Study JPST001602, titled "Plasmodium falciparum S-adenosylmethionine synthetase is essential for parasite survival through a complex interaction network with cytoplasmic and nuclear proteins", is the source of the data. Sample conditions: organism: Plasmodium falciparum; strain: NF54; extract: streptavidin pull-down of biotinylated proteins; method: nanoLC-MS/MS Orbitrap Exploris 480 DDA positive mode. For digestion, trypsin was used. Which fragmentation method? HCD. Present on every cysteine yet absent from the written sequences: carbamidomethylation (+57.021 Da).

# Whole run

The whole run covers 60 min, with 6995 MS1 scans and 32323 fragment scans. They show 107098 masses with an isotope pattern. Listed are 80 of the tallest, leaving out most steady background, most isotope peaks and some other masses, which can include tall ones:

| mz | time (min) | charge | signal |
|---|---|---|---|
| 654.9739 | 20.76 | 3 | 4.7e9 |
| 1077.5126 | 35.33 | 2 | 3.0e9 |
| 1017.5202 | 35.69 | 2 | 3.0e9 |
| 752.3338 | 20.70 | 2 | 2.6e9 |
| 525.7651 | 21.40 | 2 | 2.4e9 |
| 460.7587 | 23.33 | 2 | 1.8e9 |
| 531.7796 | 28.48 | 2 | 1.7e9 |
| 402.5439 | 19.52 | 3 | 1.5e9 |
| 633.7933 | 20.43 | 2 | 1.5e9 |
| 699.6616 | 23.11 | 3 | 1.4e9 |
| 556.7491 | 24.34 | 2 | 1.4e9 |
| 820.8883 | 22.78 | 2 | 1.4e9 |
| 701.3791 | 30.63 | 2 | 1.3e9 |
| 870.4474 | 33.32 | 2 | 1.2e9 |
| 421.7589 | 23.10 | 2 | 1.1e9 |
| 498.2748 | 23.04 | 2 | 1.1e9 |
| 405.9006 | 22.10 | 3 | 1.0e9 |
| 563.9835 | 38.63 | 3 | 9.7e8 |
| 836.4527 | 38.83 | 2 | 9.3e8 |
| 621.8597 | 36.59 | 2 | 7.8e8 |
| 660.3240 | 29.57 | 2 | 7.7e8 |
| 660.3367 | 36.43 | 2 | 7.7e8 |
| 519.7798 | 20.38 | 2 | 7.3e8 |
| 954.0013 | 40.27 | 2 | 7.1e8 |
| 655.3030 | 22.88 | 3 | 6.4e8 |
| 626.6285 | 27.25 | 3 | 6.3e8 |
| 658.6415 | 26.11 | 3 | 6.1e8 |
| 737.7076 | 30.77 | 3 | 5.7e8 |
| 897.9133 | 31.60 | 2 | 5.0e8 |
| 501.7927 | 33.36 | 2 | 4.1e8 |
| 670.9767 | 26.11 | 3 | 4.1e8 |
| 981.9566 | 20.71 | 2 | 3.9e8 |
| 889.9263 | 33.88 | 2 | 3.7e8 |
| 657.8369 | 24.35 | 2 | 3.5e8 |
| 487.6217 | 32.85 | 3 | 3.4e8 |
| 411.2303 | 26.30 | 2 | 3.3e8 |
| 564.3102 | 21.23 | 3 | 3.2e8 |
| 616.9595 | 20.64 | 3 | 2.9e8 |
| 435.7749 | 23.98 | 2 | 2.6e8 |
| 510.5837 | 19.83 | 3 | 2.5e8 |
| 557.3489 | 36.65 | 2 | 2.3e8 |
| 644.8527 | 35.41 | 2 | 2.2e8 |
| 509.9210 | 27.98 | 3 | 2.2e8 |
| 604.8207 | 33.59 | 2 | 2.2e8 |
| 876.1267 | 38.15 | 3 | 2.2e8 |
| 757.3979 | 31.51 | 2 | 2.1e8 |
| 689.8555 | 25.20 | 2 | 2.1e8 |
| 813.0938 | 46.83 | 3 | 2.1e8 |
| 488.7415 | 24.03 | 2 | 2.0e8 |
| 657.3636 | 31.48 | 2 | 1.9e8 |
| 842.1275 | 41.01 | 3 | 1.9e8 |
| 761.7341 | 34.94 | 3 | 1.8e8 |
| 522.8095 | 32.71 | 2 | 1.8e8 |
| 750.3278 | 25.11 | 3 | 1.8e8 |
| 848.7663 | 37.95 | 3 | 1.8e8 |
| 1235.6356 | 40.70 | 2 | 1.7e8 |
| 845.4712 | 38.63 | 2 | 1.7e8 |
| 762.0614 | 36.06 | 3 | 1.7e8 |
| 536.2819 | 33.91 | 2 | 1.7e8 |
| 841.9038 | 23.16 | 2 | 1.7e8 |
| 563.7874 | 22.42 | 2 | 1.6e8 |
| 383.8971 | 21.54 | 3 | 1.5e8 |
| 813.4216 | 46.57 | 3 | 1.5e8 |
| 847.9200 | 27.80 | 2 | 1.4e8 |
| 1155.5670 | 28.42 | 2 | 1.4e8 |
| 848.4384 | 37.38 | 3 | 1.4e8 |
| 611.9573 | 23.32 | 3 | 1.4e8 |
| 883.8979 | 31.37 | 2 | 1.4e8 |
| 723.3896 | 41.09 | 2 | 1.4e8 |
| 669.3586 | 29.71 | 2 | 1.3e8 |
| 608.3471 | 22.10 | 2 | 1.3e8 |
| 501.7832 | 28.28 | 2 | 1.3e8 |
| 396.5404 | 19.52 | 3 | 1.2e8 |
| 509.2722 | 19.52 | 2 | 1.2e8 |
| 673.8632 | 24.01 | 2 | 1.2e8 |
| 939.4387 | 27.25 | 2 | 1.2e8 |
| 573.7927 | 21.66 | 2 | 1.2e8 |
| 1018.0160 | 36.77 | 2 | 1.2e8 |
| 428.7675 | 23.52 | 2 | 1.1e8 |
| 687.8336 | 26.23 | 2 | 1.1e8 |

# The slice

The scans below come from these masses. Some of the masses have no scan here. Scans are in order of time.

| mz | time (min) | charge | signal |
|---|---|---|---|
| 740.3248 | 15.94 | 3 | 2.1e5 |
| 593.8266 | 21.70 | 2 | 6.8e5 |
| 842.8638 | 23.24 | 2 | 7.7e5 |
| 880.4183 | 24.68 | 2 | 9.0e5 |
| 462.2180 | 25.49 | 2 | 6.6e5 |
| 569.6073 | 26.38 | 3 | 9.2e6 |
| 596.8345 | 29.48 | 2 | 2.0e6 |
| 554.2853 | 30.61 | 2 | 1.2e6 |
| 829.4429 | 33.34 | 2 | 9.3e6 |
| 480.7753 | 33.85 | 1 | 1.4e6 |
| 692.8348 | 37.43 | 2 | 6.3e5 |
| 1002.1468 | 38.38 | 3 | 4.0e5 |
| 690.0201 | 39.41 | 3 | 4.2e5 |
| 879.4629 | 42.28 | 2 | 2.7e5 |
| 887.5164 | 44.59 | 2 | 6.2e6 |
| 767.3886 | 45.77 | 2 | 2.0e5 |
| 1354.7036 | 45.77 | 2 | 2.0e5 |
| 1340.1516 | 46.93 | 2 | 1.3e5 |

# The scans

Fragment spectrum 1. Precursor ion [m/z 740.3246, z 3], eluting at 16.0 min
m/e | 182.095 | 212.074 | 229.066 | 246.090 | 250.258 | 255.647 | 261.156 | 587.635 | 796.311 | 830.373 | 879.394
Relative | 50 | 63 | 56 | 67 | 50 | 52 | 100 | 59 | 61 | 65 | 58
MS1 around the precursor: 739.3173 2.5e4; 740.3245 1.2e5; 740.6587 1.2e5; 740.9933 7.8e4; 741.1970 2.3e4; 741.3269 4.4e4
Interpretation: MNDTVNNNHANNNINDYNK
Confidence: 0.60
Annotation: {"y2": 261.156, "b2": 246.090, "y15++": 879.394, "b2-NH3": 229.066}

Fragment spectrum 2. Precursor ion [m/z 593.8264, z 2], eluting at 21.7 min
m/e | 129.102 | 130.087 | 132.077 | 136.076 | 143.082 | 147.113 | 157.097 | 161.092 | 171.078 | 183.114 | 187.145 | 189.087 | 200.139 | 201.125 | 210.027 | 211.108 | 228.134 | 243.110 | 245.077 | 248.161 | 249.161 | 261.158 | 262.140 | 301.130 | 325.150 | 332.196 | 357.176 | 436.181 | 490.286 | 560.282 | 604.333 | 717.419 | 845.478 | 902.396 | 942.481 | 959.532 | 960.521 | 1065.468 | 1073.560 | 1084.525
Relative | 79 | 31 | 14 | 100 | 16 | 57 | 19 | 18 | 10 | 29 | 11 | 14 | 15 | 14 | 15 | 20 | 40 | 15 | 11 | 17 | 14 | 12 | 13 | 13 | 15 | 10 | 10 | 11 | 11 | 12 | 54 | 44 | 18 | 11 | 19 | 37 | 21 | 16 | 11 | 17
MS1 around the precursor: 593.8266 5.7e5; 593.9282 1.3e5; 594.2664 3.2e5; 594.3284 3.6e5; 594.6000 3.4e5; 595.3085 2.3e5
Interpretation: LNNQINELTK
Confidence: 0.99
Annotation: {"y1-H2O": 129.102, "y1": 147.113, "y5": 604.333, "y6": 717.419, "b2": 228.134, "y8": 959.532, "y1-NH3": 130.087, "b2-NH3": 211.108, "y8-NH3": 942.481, "y7": 845.478, "y2": 248.161, "a2": 200.139, "b3-NH3": 325.150, "int NQ": 243.110, "y9": 1073.560, "y4": 490.286, "int INE": 357.176}

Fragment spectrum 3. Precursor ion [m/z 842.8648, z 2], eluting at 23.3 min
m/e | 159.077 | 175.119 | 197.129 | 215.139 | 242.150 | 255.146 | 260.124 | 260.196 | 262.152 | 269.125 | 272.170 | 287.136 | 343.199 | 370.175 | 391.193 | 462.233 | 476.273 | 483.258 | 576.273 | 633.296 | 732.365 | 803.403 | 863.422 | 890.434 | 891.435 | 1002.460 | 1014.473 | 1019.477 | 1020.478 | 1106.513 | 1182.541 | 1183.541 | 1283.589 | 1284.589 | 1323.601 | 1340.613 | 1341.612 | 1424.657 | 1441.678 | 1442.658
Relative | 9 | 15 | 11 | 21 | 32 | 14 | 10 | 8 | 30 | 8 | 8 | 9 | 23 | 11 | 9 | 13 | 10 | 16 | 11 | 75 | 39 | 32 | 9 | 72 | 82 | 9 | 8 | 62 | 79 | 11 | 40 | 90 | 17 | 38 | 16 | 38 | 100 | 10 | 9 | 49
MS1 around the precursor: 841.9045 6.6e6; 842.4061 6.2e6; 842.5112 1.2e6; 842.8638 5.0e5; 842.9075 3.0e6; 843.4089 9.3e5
Interpretation: GEDNYNECNITDLK
Confidence: 0.90
Annotation: {"y9": 1106.513, "y4": 476.273, "y7": 863.422, "a2": 159.077, "y2": 260.196}

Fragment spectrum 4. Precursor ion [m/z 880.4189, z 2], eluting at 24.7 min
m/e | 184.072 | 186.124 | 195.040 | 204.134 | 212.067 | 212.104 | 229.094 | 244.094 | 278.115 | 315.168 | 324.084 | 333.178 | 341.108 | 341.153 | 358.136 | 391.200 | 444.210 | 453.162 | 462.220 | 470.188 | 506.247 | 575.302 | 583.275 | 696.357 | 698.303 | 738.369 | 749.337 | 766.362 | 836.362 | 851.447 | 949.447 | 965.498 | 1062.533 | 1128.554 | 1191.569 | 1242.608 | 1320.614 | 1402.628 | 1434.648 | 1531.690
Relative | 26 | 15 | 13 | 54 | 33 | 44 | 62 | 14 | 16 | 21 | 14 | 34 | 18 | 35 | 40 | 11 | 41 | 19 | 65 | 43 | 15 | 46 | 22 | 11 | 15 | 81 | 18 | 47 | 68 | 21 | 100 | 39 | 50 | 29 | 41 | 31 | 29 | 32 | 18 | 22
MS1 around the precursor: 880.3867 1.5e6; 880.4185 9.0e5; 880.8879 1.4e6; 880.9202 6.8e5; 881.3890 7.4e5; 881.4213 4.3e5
Interpretation: LDPNEEILSNETEEK
Confidence: 0.99
Annotation: {"y8": 949.447, "y7": 836.362, "y9": 1062.533, "y13++": 766.362, "int PNEE": 470.188, "y10": 1191.569, "int LSNE": 444.210, "y11": 1320.614, "y13": 1531.690, "int PNEEI": 583.275, "int LSN": 315.168, "y6": 749.337, "y12": 1434.648, "b6": 698.303, "y4": 506.247, "int PNEEIL": 696.357}
Further peaks fit a co-eluting peptide: NNECNYNIYIEEGK (2+, m/z 880.39): y2 204.134, b2 229.094, y3 333.178, b3 358.136, y4 462.220, y5 575.302, y6 738.369, y7 851.447, y8 965.498, y9 1128.554, y11 1402.628

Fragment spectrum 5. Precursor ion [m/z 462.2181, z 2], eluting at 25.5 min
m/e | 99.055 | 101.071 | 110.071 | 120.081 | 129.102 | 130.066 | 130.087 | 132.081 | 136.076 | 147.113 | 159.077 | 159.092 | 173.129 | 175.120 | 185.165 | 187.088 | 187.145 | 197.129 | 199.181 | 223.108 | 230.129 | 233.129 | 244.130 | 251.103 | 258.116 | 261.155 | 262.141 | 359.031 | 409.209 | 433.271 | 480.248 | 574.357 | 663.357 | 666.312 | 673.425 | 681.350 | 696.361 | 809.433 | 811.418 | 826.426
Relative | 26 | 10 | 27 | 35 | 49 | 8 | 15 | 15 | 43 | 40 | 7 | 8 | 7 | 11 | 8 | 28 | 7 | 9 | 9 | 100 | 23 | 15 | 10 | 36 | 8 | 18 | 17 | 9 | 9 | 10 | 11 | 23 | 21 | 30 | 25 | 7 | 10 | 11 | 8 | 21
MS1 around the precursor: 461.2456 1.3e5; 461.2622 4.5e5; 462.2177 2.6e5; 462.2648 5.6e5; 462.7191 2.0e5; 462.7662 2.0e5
Interpretation: AWADAFDK
Confidence: 0.95
Annotation: {"y1-H2O": 129.102, "y1": 147.113, "Imm-F": 120.081, "y6": 666.312, "a2": 230.129, "y2": 262.141, "y1-NH3": 130.087, "y4": 480.248, "y2-H2O": 244.130, "y3": 409.209, "Imm-W": 159.092}

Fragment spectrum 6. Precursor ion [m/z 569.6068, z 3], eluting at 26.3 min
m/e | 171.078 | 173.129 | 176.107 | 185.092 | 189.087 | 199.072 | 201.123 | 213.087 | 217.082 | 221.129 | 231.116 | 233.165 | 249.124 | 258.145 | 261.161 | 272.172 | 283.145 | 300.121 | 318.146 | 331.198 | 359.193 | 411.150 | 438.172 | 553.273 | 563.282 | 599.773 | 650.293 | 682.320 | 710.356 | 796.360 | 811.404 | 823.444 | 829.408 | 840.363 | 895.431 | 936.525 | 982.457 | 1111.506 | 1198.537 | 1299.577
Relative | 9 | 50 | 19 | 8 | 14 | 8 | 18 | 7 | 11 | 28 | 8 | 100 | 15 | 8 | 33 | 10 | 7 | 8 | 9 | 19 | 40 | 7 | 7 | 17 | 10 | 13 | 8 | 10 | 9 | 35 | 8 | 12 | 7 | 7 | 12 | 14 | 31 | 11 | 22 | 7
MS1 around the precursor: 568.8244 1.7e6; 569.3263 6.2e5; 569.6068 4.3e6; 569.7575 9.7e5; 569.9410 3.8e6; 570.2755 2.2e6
Interpretation: unidentified

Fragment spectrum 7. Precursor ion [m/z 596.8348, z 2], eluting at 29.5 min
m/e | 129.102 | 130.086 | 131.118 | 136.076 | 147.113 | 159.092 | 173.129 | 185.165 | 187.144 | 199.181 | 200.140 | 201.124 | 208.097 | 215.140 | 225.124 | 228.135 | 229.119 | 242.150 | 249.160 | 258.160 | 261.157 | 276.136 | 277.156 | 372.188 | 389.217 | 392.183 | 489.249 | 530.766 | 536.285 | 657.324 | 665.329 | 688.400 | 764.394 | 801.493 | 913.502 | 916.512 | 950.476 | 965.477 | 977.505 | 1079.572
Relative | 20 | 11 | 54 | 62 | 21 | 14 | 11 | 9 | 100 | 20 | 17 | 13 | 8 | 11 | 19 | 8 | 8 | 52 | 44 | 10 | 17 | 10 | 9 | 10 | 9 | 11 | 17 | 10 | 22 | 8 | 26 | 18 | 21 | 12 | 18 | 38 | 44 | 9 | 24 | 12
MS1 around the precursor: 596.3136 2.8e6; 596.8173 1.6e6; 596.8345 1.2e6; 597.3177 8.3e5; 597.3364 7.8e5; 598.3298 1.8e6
Interpretation: LYDISNNIIK
Confidence: 0.99
Annotation: {"Imm-Y": 136.076, "a2": 249.160, "y8": 916.512, "y1": 147.113, "y1-H2O": 129.102, "y6": 688.400, "y7": 801.493, "y9": 1079.572, "y1-NH3": 130.086, "b3": 392.183, "b2": 277.156}
Further peaks fit a co-eluting peptide: LQWVEFQNK (2+, m/z 596.32): b2 242.150, y2 261.157, y3 389.217, y4 536.285, y5 665.329, y6 764.394, y7 950.476

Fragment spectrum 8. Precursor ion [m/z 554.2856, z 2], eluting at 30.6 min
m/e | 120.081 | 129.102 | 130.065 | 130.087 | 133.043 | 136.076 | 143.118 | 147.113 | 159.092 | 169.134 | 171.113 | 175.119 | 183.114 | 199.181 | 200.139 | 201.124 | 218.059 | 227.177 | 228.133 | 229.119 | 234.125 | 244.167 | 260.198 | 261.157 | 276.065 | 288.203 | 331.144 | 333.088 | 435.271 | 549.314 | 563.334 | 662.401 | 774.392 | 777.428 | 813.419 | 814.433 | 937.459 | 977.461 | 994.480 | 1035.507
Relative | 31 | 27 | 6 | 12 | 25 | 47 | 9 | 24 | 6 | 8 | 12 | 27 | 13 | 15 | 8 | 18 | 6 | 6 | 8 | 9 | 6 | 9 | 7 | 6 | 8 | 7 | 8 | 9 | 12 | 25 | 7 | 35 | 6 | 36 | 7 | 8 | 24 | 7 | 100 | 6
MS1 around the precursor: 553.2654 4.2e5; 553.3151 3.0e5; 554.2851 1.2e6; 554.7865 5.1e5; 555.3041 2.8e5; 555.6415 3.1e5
Interpretation: IGCDINFLR
Confidence: 0.99
Annotation: {"y8": 994.480, "y6": 777.428, "y5": 662.401, "Imm-F": 120.081, "y1": 175.119, "y4": 549.314, "Imm-C(cam)": 133.043, "y7": 937.459, "int DI-CO": 201.124, "b2": 171.113, "y3": 435.271, "a2": 143.118, "int GCD": 333.088, "int DI": 229.119, "int IN": 228.133, "b3": 331.144, "int CD": 276.065, "int IN-CO": 200.139, "y2": 288.203, "y8-NH3": 977.461, "int GC": 218.059}

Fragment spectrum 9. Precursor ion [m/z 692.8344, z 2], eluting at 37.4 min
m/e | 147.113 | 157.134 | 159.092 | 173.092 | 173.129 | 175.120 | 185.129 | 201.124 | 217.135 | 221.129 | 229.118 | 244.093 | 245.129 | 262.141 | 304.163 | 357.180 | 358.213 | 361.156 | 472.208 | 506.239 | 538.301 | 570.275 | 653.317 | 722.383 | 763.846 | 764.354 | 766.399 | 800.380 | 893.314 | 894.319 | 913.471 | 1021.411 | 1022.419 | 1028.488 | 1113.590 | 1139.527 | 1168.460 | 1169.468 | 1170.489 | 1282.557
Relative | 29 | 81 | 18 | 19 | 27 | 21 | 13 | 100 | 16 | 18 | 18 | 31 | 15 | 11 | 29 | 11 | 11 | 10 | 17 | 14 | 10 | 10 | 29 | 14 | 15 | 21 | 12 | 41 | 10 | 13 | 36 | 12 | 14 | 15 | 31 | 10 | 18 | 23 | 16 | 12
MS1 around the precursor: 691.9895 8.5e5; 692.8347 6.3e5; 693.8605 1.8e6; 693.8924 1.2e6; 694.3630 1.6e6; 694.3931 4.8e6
Interpretation: DIQDIFFNNMK
Confidence: 0.99
Annotation: {"a2": 201.124, "y6": 800.380, "y7": 913.471, "y1": 147.113, "y5": 653.317, "b2": 229.118, "b4": 472.208, "y8": 1028.488, "y4": 506.239, "b3": 357.180, "y9-NH3++": 570.275, "y9-NH3": 1139.527}

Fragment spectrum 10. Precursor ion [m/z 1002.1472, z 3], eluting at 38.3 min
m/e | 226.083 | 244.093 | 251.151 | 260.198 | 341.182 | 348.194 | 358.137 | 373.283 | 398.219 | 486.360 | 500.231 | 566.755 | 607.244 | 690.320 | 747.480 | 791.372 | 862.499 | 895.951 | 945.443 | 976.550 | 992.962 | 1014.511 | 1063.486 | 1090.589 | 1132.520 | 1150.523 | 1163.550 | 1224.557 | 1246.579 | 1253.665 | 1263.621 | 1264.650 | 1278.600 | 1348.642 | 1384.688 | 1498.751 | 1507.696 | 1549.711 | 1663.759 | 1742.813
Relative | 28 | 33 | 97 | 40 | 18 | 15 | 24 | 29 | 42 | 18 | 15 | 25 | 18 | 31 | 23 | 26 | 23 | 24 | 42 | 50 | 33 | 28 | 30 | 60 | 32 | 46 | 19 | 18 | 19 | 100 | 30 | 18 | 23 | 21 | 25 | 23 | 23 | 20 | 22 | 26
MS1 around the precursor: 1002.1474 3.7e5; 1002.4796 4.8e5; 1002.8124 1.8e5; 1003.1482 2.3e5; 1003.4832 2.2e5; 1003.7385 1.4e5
Interpretation: LHFYETTGNSLNENMYNNDFNLLLK
Confidence: 0.99
Annotation: {"y10": 1253.665, "b2": 251.151, "y9": 1090.589, "y8": 976.550, "b10": 1150.523, "b3": 398.219, "y2": 260.198, "int NE": 244.093, "b10-H2O": 1132.520, "b5": 690.320, "b9": 1063.486, "b11": 1263.621, "y3": 373.283, "int NE-H2O": 226.083, "b6": 791.372, "b10-H2O++": 566.755, "y11": 1384.688, "int NEN": 358.137, "y7": 862.499, "y12": 1498.751, "y6": 747.480, "b11-NH3": 1246.579, "y4": 486.360}

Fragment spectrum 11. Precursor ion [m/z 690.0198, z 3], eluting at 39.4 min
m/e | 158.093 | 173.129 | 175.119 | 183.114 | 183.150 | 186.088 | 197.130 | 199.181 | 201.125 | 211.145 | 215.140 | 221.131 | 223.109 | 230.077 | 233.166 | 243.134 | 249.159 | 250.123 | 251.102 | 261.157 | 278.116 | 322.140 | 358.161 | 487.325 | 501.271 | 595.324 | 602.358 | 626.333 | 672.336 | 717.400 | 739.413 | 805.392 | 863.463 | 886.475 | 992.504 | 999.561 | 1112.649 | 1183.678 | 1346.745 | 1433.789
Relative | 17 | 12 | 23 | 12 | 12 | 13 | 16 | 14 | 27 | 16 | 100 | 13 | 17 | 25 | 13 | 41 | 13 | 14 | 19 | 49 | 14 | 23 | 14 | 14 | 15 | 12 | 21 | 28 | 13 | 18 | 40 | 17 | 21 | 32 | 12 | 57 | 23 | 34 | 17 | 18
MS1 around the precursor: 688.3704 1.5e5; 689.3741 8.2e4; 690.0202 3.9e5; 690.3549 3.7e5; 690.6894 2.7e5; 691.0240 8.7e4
Interpretation: LEDNYSYAIIFHDIINK
Confidence: 0.99
Annotation: {"a2": 215.140, "y8": 999.561, "y2": 261.157, "b2": 243.134, "y6": 739.413, "y10": 1183.678, "y7": 886.475, "int DN": 230.077, "int SYA": 322.140, "y9": 1112.649, "y5": 602.358, "int YS": 251.102, "y12++": 717.400, "y12": 1433.789, "int YS-CO": 223.109, "y11": 1346.745, "b3": 358.161, "int NY": 278.116, "y4": 487.325}

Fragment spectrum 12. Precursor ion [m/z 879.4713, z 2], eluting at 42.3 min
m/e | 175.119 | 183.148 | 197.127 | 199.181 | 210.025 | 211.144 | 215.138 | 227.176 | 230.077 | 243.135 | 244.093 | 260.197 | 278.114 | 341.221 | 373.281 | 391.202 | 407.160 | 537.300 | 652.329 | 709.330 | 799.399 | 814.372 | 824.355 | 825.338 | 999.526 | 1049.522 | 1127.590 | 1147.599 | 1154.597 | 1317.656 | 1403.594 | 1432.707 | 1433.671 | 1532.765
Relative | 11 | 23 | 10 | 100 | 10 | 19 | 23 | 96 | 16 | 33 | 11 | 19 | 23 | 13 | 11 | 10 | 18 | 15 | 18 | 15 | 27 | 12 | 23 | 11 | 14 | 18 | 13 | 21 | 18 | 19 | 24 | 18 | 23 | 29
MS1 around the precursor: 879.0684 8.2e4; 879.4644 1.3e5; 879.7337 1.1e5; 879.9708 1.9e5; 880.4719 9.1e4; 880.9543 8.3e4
Interpretation: LLVNGFNSIFDYNLK as its M+1 isotope
Confidence: 0.98
Annotation: {"a2": 199.181, "b2": 227.176, "y6": 799.399, "int YN": 278.114, "y2": 260.197, "y11": 1317.656, "y5": 652.329, "y4": 537.300, "y8": 999.526}

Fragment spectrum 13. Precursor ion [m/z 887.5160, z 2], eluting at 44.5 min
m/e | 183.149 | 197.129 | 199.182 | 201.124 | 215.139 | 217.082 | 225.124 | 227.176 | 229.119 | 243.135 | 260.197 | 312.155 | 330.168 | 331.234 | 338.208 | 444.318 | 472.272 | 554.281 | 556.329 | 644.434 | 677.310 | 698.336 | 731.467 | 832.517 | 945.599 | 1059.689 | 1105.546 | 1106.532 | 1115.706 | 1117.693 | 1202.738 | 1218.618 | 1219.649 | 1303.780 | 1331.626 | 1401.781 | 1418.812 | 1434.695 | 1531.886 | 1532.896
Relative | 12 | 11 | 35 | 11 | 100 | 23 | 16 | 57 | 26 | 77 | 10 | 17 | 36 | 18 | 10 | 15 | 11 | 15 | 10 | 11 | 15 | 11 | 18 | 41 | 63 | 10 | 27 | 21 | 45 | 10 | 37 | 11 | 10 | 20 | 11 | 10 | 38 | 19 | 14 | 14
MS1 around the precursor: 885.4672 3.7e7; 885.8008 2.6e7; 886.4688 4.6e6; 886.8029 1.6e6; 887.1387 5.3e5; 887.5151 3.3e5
Interpretation: EIIDTSGILTSSLLALK
Confidence: 0.99
Annotation: {"a2": 215.139, "b2": 243.135, "y9": 945.599, "y11": 1115.706, "y8": 832.517, "y14": 1418.812, "y12": 1202.738, "int IDT": 330.168, "int ID": 229.119, "int DT": 217.082, "y13": 1303.780, "y7": 731.467, "y3": 331.234, "int IDT-H2O": 312.155, "b2-H2O": 225.124, "b5-H2O": 554.281, "y4": 444.318, "y15 isotope": 1532.896, "y15": 1531.886, "b7-H2O": 698.336, "int SL": 201.124, "y6": 644.434, "b3-H2O": 338.208, "y2": 260.197, "y14-NH3": 1401.781}
Further peaks fit a co-eluting peptide: ILLSEISDILNEASEK (2+, m/z 887.48): b2 227.176, y6 677.310, y10 1105.546, y11 1218.618, y13 1434.695

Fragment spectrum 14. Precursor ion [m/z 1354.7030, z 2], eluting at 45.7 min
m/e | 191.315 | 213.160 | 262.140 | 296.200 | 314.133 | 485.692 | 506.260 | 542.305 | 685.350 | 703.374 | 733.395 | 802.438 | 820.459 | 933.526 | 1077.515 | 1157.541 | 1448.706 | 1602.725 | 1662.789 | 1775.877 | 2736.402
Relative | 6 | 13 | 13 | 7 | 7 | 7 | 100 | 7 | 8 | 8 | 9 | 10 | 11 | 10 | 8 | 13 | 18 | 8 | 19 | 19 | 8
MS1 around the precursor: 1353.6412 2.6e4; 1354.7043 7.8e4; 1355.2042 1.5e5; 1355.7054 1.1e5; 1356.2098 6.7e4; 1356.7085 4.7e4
Interpretation: LVLTETYLIDVEELENTNIPFDK
Confidence: 0.90
Annotation: {"y4": 506.260, "y15": 1775.877, "y14": 1662.789, "y12": 1448.706, "y2": 262.140, "b2": 213.160, "b7": 820.459, "b7-H2O": 802.438, "b8": 933.526, "y6": 733.395, "y9": 1077.515}

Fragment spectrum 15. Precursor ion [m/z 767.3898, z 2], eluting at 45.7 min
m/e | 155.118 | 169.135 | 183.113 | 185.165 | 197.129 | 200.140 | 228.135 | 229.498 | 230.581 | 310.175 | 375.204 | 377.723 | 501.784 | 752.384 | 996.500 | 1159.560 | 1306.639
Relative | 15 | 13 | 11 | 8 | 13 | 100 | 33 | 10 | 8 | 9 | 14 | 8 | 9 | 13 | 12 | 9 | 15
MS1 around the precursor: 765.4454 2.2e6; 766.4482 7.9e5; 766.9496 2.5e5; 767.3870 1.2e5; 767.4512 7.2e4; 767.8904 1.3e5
Interpretation: NIFYMLAEEIYK
Confidence: 0.90
Annotation: {"a2": 200.140, "b2": 228.135, "y10": 1306.639, "b3": 375.204, "y6": 752.384, "y8": 996.500, "y9": 1159.560, "y2": 310.175}

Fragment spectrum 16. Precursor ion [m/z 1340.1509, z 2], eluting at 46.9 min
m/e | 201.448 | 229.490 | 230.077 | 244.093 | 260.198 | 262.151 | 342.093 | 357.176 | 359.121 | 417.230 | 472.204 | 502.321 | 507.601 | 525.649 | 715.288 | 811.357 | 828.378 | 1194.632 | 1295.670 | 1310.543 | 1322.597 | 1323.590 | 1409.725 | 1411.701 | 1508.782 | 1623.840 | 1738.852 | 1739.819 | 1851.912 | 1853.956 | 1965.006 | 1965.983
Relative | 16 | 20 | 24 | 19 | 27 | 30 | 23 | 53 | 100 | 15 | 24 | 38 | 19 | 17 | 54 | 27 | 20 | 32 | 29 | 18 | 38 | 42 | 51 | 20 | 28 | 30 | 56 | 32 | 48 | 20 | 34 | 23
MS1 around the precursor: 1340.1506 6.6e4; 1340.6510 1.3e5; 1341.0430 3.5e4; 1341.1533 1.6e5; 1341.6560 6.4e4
Interpretation: DNEINELLDDVNTSTFEDIEIIK
Confidence: 0.99
Annotation: {"b3": 359.121, "y15": 1738.852, "b6": 715.288, "int NEI": 357.176, "y12": 1409.725, "y16": 1851.912, "y4": 502.321, "y17": 1965.006, "y10": 1194.632, "y14": 1623.840, "y11": 1295.670, "y13": 1508.782, "b7-NH3": 811.357, "y2": 260.198, "b2": 230.077, "b4": 472.204, "b3-NH3": 342.093, "b7": 828.378, "int NE": 244.093}

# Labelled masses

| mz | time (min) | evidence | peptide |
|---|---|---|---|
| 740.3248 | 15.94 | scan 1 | MNDTVNNNHANNNINDYNK (uncertain) |
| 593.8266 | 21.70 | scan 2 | LNNQINELTK |
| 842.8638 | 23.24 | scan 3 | GEDNYNECNITDLK |
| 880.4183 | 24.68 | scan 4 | LDPNEEILSNETEEK |
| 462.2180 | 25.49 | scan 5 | AWADAFDK |
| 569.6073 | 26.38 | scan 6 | unknown |
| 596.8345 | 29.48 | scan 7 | LYDISNNIIK |
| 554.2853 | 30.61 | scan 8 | IGCDINFLR |
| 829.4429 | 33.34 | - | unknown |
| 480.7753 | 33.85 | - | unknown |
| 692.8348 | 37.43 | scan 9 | DIQDIFFNNMK |
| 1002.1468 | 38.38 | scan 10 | LHFYETTGNSLNENMYNNDFNLLLK |
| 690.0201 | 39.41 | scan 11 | LEDNYSYAIIFHDIINK |
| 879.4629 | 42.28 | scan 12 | LLVNGFNSIFDYNLK as its M+1 isotope |
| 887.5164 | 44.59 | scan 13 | EIIDTSGILTSSLLALK |
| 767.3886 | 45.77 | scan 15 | NIFYMLAEEIYK |
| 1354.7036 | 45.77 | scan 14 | LVLTETYLIDVEELENTNIPFDK |
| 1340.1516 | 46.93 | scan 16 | DNEINELLDDVNTSTFEDIEIIK |